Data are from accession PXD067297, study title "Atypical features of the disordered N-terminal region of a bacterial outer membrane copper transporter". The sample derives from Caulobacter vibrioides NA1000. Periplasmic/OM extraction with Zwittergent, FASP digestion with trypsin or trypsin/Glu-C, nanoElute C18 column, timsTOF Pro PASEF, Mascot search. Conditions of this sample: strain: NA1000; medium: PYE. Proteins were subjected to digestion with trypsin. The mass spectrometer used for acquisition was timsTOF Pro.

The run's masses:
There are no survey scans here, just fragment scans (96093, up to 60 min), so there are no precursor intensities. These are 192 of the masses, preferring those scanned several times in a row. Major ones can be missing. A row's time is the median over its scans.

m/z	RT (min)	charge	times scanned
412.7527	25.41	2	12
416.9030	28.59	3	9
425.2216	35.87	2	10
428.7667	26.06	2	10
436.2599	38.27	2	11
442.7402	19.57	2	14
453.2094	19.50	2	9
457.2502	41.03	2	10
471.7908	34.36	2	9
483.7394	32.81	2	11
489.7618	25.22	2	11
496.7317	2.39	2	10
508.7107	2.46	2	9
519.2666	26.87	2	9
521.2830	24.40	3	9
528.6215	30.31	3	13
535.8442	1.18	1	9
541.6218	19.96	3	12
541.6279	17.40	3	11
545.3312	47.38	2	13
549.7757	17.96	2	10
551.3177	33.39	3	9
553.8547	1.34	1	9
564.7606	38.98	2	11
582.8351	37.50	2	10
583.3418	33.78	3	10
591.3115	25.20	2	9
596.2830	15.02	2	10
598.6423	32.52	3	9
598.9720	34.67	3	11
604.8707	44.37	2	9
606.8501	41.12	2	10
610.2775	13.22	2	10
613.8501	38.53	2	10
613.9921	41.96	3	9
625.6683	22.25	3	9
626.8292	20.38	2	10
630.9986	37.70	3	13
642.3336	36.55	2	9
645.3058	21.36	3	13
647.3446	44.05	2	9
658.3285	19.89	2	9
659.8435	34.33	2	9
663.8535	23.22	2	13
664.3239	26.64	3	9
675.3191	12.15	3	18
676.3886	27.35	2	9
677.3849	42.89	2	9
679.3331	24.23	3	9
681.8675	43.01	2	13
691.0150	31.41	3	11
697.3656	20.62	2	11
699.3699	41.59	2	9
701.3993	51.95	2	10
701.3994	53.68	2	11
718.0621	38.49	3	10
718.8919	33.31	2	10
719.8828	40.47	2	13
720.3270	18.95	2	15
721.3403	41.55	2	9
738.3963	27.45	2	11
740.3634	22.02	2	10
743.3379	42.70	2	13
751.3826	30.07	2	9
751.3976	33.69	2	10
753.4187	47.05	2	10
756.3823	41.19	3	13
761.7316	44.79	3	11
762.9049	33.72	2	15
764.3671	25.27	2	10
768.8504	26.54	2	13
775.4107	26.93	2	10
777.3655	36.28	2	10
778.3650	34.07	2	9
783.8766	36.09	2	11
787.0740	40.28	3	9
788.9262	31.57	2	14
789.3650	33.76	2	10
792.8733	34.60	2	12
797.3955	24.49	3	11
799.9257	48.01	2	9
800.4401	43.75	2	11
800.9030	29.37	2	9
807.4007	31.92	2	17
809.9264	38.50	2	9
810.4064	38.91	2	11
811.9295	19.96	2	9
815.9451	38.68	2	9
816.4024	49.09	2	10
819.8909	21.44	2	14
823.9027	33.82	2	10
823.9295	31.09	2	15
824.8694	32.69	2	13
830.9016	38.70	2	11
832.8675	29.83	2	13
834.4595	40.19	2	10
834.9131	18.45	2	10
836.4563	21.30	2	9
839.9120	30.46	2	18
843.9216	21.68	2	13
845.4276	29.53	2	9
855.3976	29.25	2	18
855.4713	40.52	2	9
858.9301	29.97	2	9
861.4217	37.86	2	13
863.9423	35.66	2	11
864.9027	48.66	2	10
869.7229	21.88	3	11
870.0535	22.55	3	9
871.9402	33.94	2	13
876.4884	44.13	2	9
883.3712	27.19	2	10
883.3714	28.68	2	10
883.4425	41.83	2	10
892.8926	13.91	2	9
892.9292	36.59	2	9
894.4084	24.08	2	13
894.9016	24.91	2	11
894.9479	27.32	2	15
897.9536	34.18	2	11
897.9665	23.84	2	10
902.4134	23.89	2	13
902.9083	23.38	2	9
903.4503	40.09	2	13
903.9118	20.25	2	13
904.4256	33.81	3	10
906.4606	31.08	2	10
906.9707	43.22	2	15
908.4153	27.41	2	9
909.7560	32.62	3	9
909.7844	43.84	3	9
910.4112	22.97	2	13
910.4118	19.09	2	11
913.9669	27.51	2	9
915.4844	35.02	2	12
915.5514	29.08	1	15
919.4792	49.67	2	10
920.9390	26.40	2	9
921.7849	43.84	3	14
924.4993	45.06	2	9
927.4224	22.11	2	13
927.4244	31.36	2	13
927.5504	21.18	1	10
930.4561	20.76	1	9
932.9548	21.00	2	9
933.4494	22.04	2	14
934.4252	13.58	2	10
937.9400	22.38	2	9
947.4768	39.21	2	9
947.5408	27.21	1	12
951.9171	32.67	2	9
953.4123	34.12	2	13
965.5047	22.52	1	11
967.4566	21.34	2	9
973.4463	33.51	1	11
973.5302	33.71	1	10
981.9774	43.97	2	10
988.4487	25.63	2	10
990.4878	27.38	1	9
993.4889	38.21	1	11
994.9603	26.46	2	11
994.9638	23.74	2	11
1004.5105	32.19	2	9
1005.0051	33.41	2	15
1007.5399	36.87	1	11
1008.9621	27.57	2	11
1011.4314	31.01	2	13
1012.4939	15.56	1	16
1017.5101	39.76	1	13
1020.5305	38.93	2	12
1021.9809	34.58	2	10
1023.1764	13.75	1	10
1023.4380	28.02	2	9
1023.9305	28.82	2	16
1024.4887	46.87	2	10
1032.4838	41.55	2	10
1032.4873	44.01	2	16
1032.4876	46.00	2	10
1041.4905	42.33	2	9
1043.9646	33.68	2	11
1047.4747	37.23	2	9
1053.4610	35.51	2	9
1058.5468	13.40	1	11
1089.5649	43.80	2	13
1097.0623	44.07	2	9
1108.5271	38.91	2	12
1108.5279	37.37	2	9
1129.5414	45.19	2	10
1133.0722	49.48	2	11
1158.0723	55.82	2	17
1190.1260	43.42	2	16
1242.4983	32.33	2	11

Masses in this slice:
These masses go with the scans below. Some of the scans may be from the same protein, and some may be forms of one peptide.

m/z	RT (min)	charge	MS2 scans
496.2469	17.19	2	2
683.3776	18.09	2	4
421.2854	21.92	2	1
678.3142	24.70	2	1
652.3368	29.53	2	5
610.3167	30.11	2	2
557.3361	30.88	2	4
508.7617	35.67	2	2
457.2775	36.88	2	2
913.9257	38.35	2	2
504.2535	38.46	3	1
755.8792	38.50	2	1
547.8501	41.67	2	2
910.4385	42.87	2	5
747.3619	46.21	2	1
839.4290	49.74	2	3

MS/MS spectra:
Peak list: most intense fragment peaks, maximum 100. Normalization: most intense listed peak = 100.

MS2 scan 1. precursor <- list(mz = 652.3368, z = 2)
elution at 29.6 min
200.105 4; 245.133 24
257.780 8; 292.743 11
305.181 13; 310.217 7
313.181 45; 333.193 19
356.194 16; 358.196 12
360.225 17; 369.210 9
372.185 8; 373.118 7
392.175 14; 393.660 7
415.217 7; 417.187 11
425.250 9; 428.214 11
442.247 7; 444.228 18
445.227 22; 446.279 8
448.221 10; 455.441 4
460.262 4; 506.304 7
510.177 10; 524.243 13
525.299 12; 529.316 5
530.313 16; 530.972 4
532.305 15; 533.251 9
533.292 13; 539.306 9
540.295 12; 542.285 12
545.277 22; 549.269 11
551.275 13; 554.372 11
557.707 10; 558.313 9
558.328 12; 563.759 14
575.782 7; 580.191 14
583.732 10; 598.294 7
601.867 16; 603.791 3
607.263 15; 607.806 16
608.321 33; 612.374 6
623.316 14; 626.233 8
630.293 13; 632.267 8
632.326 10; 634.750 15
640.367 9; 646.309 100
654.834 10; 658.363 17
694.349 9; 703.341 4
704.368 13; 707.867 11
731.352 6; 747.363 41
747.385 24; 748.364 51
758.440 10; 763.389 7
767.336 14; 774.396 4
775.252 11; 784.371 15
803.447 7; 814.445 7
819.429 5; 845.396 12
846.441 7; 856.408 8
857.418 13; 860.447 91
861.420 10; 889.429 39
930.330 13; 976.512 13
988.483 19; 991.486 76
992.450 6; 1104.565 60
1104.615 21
Proposed sequence: AQLMITPTASDR - almost certain, 99%
Ions assigned: 646.309 [y6], 860.447 [y8], 991.486 [y9], 1104.565 [y10], 313.181 [b3], 747.363 [y7], 444.228 [b4], 658.363 [b6], 607.806 [y11-H2O²⁺], 540.295 [b5-NH3], 549.269 [y5], 448.221 [y4], 539.306 [b5-H2O], 200.105 [b2]

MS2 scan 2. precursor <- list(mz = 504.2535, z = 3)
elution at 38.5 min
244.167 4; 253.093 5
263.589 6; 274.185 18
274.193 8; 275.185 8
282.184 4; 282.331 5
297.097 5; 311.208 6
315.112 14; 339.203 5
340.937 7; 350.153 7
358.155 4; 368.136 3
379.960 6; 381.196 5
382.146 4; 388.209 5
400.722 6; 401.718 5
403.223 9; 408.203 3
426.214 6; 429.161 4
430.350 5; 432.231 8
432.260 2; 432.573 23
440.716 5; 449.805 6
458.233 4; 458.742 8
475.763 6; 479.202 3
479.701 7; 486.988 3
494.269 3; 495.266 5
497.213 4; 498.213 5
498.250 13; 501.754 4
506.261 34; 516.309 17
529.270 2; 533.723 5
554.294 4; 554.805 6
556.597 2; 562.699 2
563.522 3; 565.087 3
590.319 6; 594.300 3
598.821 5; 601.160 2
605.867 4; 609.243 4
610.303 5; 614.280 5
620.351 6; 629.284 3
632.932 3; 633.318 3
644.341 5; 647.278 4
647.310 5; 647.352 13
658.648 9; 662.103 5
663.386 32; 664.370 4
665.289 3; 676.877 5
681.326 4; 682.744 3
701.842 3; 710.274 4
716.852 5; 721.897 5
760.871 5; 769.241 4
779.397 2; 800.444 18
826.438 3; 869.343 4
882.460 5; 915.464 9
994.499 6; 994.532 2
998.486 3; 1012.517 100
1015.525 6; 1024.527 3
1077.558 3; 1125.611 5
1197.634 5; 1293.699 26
Proposed sequence: C[+57.0215]GPALPDHFLEVR - almost certain, 99%
Ions assigned: 1012.517 [y8], 663.386 [y5], 1293.699 [y11], 274.185 [y2], 800.444 [y6], 516.309 [y4], 315.112 [b3], 647.352 [y11²⁺], 498.250 [p-H2O³⁺], 403.223 [y3], 915.464 [y7], 590.319 [y10-NH3²⁺], 400.722 [y6²⁺], 994.499 [y8-H2O], 598.821 [y10²⁺], 253.093 [internal-DH], 297.097 [b3-H2O], 339.203 [internal-GPAL], 1125.611 [y9], 554.294 [y9-H2O²⁺], 497.213 [internal-PDHF], 458.233 [y7²⁺], 368.136 [b4-H2O]

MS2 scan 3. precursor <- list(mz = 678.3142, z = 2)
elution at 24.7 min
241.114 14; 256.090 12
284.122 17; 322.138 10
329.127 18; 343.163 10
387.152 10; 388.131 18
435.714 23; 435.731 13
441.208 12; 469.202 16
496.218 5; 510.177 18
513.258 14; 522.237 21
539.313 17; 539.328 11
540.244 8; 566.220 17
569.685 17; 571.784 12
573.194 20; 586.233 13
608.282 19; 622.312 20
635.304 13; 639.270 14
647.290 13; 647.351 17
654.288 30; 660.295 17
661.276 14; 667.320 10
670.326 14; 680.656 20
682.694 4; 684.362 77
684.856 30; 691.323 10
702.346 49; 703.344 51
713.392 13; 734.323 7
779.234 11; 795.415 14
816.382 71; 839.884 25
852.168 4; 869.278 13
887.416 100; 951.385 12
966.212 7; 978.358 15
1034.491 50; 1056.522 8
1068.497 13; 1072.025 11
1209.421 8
Proposed sequence: SAYFANPEETAR - more likely than not, 80%; or anything else - less likely, 20%
Ions assigned: 887.416 [y8], 816.382 [y7], 1034.491 [y9], 702.346 [y6], 654.288 [b6], 522.237 [b5-H2O], 469.202 [b4], 441.208 [a4], 322.138 [b3], 343.163 [y6-NH3²⁺], 540.244 [b5], 734.323 [b7-NH3], 496.218 [internal-YFAN]

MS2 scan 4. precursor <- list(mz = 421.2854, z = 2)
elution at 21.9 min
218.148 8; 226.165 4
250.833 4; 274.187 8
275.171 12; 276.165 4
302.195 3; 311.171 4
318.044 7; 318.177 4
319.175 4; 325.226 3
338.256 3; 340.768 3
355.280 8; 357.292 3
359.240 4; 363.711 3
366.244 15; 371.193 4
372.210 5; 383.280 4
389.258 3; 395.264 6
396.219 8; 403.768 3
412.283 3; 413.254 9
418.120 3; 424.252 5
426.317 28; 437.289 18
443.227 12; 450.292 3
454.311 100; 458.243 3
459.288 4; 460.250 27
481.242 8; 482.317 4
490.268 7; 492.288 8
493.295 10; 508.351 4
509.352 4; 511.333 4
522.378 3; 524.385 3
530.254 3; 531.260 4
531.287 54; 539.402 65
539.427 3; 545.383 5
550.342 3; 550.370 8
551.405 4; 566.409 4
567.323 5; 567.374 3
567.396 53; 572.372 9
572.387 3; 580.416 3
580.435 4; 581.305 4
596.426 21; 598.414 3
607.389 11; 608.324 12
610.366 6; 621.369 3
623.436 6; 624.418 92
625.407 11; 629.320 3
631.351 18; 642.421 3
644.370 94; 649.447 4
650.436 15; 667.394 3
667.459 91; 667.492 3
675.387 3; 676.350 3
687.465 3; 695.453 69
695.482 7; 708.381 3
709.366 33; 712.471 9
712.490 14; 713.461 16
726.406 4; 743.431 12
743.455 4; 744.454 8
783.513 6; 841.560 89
Proposed sequence: RLLAIGAK - almost certain, 99%
Ions assigned: 454.311 [b4], 624.418 [b6], 667.459 [a7], 841.560 [p], 695.453 [b7], 539.402 [a5], 567.396 [b5], 426.317 [a4], 596.426 [a6], 437.289 [b4-NH3], 366.244 [b3-NH3], 275.171 [y3], 607.389 [b6-NH3], 572.372 [y6], 550.370 [b5-NH3], 355.280 [a3], 218.148 [y2], 383.280 [b3], 459.288 [y5], 412.283 [p-H2O²⁺]

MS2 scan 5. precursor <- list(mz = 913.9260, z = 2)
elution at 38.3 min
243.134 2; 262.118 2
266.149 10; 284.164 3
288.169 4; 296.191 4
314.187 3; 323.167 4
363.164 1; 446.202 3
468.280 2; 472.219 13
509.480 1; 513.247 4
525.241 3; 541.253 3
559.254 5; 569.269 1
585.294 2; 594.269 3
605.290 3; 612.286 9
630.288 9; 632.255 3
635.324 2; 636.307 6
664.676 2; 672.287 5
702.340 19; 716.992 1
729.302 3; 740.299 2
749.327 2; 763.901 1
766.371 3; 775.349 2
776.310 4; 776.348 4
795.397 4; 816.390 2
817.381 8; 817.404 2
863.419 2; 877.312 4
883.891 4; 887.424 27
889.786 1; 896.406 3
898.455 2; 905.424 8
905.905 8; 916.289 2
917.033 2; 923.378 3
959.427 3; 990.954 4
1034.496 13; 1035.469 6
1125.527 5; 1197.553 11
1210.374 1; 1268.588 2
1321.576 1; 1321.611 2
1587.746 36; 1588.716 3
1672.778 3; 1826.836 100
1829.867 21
Proposed sequence: GPSVMSAYFANPEETAR - almost certain, 99%
Ions assigned: 1826.836 [p], 887.424 [y8], 702.340 [y6], 472.219 [b5], 1034.496 [y9], 1197.553 [y10], 630.288 [b7], 612.286 [b7-H2O], 905.424 [p-NH3²⁺], 559.254 [b6], 323.167 [b4-H2O], 1672.778 [y15], 541.253 [b6-H2O], 605.290 [y5], 1268.588 [y11], 775.349 [b8-H2O], 816.390 [y7]

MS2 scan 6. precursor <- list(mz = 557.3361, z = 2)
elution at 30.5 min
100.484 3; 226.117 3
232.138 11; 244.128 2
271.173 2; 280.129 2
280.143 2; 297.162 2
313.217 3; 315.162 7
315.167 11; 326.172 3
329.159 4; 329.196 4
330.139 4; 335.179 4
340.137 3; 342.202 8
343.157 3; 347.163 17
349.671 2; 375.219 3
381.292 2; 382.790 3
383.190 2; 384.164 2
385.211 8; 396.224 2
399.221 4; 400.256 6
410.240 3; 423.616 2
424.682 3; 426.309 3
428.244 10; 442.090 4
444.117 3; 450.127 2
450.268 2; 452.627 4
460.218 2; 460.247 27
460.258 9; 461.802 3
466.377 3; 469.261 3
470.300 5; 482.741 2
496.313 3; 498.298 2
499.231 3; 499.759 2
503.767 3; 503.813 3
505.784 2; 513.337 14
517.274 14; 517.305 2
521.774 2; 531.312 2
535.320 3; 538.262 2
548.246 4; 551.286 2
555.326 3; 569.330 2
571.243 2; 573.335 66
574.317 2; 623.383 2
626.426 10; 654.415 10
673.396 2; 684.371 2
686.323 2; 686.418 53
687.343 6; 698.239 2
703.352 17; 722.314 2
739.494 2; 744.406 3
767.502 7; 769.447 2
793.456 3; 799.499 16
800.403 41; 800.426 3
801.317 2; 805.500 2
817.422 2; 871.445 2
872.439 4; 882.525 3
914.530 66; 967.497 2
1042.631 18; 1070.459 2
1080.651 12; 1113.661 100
Proposed sequence: AKDLIILN[+0.9840]GR - almost certain, 99%
Ions assigned: 1113.661 [p], 573.335 [y5], 914.530 [y8], 686.418 [y6], 460.247 [y4], 1042.631 [y9], 347.163 [y3], 799.499 [y7], 232.138 [y2], 315.167 [b3], 654.415 [b6], 428.244 [b4], 626.426 [a6], 342.202 [internal-DLI], 767.502 [b7], 400.256 [y7²⁺], 470.300 [internal-KDLI], 399.221 [internal-ILN[+0.9840]G], 330.139 [y3-NH3], 329.159 [y3-H2O], 882.525 [b8], 410.240 [b4-H2O], 244.128 [internal-KD], 271.173 [b5²⁺]

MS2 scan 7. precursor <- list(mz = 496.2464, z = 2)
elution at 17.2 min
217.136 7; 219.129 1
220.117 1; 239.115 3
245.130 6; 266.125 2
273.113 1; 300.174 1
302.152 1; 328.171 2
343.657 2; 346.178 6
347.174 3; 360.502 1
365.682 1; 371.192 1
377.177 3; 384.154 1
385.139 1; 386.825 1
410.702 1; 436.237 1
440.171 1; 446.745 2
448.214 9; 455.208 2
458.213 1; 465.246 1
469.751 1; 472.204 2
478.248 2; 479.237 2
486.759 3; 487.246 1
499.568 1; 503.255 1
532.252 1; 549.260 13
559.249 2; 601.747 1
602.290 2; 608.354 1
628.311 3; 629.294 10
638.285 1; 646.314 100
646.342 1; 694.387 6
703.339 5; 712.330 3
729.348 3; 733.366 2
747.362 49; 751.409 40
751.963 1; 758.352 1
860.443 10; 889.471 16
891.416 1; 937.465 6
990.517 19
Against scan 1, the neutral mass is about 312.18 Da lighter. Recurring here: that scan's y4, y5, y6, y7 and y8. Moved by the same mass: that scan's b6 to 346.178 (b3 here).
Proposed sequence: MITPTASDR - almost certain, 99%
Ions assigned: 646.314 [y6], 747.362 [y7], 549.260 [y5], 860.443 [y8], 448.214 [y4], 217.136 [a2], 346.178 [b3], 245.130 [b2], 729.348 [y7-H2O], 377.177 [y3], 328.171 [b3-H2O], 472.204 [internal-PTASD], 371.192 [internal-TPTA]

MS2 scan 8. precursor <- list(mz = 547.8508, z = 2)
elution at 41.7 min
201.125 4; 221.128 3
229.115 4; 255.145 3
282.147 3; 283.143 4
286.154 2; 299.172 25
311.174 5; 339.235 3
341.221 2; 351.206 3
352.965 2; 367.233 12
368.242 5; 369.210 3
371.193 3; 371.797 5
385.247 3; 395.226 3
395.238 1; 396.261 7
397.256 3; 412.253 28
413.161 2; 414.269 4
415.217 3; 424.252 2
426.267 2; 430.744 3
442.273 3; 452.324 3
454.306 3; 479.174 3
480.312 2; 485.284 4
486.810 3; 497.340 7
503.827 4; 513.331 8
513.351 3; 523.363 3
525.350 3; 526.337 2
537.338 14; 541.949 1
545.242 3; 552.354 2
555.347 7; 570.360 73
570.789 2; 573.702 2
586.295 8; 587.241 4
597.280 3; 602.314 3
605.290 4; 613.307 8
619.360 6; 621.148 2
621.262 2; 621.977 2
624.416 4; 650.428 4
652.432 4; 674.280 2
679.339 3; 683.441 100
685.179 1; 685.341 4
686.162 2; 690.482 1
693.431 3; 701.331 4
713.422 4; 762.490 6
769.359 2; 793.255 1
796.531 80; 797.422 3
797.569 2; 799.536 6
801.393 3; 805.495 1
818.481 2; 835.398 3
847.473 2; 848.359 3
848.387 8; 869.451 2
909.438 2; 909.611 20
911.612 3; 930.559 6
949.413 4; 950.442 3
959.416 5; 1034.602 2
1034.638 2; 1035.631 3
Proposed sequence: ANILIGPVGLK - almost certain, 99%
Ions assigned: 683.441 [y7], 796.531 [y8], 570.360 [y6], 412.253 [b4], 299.172 [b3], 909.611 [y9], 367.233 [internal-IGPV], 513.331 [y5], 930.559 [b10-H2O], 503.827 [y10-NH3²⁺], 282.147 [b3-NH3], 395.226 [b4-NH3], 525.350 [b5], 818.481 [b9-NH3]

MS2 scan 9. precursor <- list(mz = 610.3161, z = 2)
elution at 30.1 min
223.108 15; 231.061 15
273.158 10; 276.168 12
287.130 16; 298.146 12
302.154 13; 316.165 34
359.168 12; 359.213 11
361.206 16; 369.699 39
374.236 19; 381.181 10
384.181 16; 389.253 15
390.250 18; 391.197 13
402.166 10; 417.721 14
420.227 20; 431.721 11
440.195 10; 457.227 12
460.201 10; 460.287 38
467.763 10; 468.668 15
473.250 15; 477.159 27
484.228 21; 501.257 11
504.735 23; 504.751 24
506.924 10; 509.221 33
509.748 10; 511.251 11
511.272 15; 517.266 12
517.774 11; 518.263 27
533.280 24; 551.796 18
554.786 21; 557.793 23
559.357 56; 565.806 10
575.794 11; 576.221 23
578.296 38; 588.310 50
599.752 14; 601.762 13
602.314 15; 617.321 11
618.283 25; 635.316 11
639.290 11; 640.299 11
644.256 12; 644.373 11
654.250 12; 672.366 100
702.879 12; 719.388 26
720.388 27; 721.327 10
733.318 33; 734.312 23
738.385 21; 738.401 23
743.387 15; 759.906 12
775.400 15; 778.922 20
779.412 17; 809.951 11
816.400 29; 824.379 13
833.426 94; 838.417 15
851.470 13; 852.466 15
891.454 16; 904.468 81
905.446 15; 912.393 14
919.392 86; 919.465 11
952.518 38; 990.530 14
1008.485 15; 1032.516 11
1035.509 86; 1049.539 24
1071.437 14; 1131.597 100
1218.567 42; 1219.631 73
Proposed sequence: ALMANC[+57.0215]VAITR - almost certain, 99%
Ions assigned: 833.426 [y7], 1035.509 [y9], 904.468 [y8], 1219.631 [p], 559.357 [y5], 460.287 [y4], 316.165 [b3], 816.400 [y7-NH3], 477.159 [internal-MANC[+57.0215]], 518.263 [y9²⁺], 719.388 [y6], 484.228 [b5-NH3], 389.253 [y3], 276.168 [y2], 644.256 [b6-NH3], 501.257 [b5], 509.748 [y9-NH3²⁺]

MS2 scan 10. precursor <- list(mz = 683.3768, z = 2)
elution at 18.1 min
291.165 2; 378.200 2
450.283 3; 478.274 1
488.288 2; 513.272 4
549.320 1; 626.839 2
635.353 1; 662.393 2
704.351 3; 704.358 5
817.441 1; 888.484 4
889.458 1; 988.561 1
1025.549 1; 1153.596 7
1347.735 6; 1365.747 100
Proposed sequence: LVGAHALPQTSSGK - almost certain, 99%
Ions assigned: 1365.747 [p], 1153.596 [y12], 704.358 [y7], 888.484 [y9], 513.272 [y10²⁺], 450.283 [a5], 662.393 [b7], 626.839 [y13²⁺], 291.165 [y3], 378.200 [y4], 817.441 [y8], 1025.549 [y10], 478.274 [b5], 549.320 [b6], 988.561 [b10]

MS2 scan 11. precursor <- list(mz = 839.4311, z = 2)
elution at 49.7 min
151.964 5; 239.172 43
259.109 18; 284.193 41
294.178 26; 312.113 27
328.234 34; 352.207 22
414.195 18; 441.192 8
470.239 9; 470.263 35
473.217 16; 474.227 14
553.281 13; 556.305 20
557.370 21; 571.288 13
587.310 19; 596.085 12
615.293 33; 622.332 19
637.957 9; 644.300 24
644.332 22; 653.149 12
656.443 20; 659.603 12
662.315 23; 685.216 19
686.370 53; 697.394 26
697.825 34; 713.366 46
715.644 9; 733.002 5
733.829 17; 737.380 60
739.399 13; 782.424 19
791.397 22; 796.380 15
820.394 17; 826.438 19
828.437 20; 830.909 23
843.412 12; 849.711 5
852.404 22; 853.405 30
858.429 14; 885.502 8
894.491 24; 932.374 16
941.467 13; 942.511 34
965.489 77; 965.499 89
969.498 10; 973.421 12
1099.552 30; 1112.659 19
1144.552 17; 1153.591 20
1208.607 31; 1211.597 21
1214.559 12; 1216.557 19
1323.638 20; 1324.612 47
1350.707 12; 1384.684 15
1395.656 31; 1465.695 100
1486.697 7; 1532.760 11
Proposed sequence: VLAADGWLDTGDIGFK - almost certain, 99%
Ions assigned: 1465.695 [y14], 965.489 [y9], 737.380 [y7], 713.366 [b7], 284.193 [b3], 470.263 [b5], 697.825 [y13²⁺], 1208.607 [y11], 1099.552 [b11], 294.178 [y2], 830.909 [p-NH3²⁺], 662.315 [y12²⁺], 852.404 [y8], 1323.638 [y12], 826.438 [b8], 1384.684 [b14], 941.467 [b9], 1214.559 [b12]

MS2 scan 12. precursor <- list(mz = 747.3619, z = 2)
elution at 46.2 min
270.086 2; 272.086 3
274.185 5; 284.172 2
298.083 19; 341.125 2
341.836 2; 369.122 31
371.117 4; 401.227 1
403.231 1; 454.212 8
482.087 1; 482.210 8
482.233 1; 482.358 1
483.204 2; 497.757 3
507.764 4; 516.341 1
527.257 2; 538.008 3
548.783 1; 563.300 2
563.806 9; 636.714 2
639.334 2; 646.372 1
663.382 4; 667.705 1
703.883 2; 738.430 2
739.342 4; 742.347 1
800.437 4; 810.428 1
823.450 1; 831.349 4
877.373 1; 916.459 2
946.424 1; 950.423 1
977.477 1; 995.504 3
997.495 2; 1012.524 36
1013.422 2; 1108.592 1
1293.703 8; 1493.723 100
Relative to scan 2, the neutral mass is about 17.03 Da lighter. The peaks in common include scan 2's y2, y3, y5, y6, y8 and y11. Shifted by that mass: scan 2's b3 to 298.083.
Proposed sequence: C[+39.9949]GPALPDHFLEVR - more likely than not, 75%; or anything else - less likely, 25%
Ions assigned: 1493.723 [p], 1012.524 [y8], 369.122 [b4], 298.083 [b3], 482.210 [b5], 454.212 [a5], 1293.703 [y11], 274.185 [y2], 800.437 [y6], 739.342 [internal-PDHFLE], 831.349 [b8], 663.382 [y5], 497.757 [y8-H2O²⁺], 995.504 [y8-NH3], 270.086 [a3], 563.300 [y9²⁺], 403.231 [y3], 1108.592 [y9-NH3]

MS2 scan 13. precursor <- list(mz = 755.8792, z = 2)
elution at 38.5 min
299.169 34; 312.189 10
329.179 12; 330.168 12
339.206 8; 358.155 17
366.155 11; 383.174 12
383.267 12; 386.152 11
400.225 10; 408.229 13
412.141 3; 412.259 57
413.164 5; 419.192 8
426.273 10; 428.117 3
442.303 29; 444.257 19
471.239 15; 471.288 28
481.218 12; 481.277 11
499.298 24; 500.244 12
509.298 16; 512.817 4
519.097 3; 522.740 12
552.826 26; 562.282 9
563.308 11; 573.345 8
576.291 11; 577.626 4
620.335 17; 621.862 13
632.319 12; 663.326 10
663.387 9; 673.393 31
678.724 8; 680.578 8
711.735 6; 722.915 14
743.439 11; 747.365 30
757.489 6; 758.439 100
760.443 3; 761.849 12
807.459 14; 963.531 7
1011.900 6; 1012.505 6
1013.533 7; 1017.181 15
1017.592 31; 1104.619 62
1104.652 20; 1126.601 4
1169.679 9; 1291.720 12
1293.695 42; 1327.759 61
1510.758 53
The same neutral mass as scan 2, in a different charge state and at about the same time. Recurring here: scan 2's y5, y8 and y11.
Proposed sequence: C[+57.0215]GPALPDHFLEVR - highly likely, 90%
Ions assigned: 1510.758 [p], 1293.695 [y11], 747.365 [p-NH3²⁺], 358.155 [a4], 481.218 [b5-H2O], 386.152 [b4], 563.308 [y9²⁺], 663.387 [y5], 1012.505 [y8]

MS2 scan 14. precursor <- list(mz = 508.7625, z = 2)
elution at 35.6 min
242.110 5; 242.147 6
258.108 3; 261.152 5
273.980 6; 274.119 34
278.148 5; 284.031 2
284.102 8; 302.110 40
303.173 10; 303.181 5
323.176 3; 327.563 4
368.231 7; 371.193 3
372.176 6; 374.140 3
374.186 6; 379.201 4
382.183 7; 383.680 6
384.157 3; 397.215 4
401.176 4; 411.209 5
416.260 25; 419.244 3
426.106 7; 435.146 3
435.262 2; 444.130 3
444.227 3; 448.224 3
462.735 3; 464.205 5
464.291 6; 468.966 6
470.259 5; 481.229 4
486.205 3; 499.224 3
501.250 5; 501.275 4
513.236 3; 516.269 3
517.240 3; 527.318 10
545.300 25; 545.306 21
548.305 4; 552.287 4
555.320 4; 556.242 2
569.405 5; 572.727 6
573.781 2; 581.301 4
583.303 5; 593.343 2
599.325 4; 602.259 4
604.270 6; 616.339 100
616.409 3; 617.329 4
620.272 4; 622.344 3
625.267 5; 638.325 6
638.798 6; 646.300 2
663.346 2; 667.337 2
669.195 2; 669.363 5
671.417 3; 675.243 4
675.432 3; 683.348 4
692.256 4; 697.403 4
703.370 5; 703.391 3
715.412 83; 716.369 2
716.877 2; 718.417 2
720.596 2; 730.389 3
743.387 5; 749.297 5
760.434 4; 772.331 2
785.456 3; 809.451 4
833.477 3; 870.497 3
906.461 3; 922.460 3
Proposed sequence: DWVAEIGAR - almost certain, 99%
Ions assigned: 616.339 [y6], 715.412 [y7], 302.110 [b2], 274.119 [a2], 416.260 [y4], 545.306 [y5], 284.102 [b2-H2O], 242.147 [internal-IGA], 303.181 [y3], 599.325 [y6-NH3], 401.176 [b3], 697.403 [y7-H2O], 371.193 [internal-AEIG]

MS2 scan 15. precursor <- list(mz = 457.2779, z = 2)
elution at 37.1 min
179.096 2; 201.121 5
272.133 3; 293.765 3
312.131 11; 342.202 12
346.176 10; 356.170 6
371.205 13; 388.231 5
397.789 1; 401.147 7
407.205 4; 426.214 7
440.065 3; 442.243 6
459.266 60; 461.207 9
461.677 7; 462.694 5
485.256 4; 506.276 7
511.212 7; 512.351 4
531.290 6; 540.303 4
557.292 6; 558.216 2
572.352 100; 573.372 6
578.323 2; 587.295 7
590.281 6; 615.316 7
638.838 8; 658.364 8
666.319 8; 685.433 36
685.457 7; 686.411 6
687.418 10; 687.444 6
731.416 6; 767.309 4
Proposed sequence: DLIILNGR - highly likely, 90%
Ions assigned: 572.352 [y5], 459.266 [y4], 685.433 [y6], 342.202 [b3], 442.243 [y4-NH3], 201.121 [a2]

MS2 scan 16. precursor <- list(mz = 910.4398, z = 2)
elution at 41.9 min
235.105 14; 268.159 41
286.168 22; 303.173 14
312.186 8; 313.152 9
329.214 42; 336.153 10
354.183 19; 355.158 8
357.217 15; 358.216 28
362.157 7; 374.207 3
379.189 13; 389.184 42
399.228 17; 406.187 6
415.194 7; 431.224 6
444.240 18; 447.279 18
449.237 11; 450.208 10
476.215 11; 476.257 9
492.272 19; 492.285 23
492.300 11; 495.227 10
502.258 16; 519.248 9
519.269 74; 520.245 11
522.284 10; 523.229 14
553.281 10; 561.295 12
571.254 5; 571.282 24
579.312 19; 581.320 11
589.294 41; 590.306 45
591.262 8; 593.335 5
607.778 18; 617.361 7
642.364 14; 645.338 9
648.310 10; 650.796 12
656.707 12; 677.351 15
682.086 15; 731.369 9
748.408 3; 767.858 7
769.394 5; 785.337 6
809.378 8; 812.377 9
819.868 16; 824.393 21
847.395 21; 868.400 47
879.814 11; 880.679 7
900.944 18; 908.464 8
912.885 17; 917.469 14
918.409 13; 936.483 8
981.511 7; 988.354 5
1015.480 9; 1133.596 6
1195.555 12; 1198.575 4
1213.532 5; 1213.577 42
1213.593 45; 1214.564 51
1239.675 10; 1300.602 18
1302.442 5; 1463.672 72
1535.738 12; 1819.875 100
Proposed sequence: ATIAYSPTFGYELC[+57.0215]AR - almost certain, 99%
Ions assigned: 1819.875 [p], 519.269 [y4], 1463.672 [y12], 868.400 [y7], 1213.577 [y10], 589.294 [b6-H2O], 824.393 [y14²⁺], 1300.602 [y11], 502.258 [b5-H2O], 357.217 [b4], 1195.555 [y10-H2O], 650.796 [y11²⁺], 449.237 [internal-TIAY], 648.310 [y5], 1015.480 [y8], 767.858 [y13²⁺], 406.187 [y3]

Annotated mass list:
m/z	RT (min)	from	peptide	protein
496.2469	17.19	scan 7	MITPTASDR	CCNA_01223
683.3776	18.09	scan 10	LVGAHALPQTSSGK	CCNA_01223
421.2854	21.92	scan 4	RLLAIGAK	CCNA_01223
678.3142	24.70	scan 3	SAYFANPEETAR (uncertain)	CCNA_01223, if the peptide is right
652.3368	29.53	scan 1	AQLMITPTASDR	CCNA_01223
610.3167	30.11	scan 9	ALMANC[+57.0215]VAITR	CCNA_01223
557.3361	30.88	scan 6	AKDLIILN[+0.9840]GR	CCNA_01223
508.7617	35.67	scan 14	DWVAEIGAR	CCNA_01223
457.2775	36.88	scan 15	DLIILNGR	CCNA_01223
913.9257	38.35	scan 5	GPSVMSAYFANPEETAR	CCNA_01223
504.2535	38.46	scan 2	C[+57.0215]GPALPDHFLEVR	CCNA_01223
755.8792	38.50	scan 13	C[+57.0215]GPALPDHFLEVR	CCNA_01223
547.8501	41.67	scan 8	ANILIGPVGLK	CCNA_01223
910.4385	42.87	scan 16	ATIAYSPTFGYELC[+57.0215]AR	CCNA_01223
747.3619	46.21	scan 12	C[+39.9949]GPALPDHFLEVR (uncertain)	CCNA_01223, if the peptide is right
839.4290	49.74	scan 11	VLAADGWLDTGDIGFK	CCNA_01223

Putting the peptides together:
- Scans 1, 2, 4, 5, 6, 7, 8, 9, 10, 11, 13, 14, 15 and 16: 13 peptides of Putative acyl-CoA synthetase CCNA_01223 (CCNA_01223, A0A0H3C605). These scans cover residues 3-14, 66-73, 130-149, 199-209, 270-285, 386-398, 417-449, 460-469 and 542-555 of its 572 residues. Scans 3 and 12 may belong here too.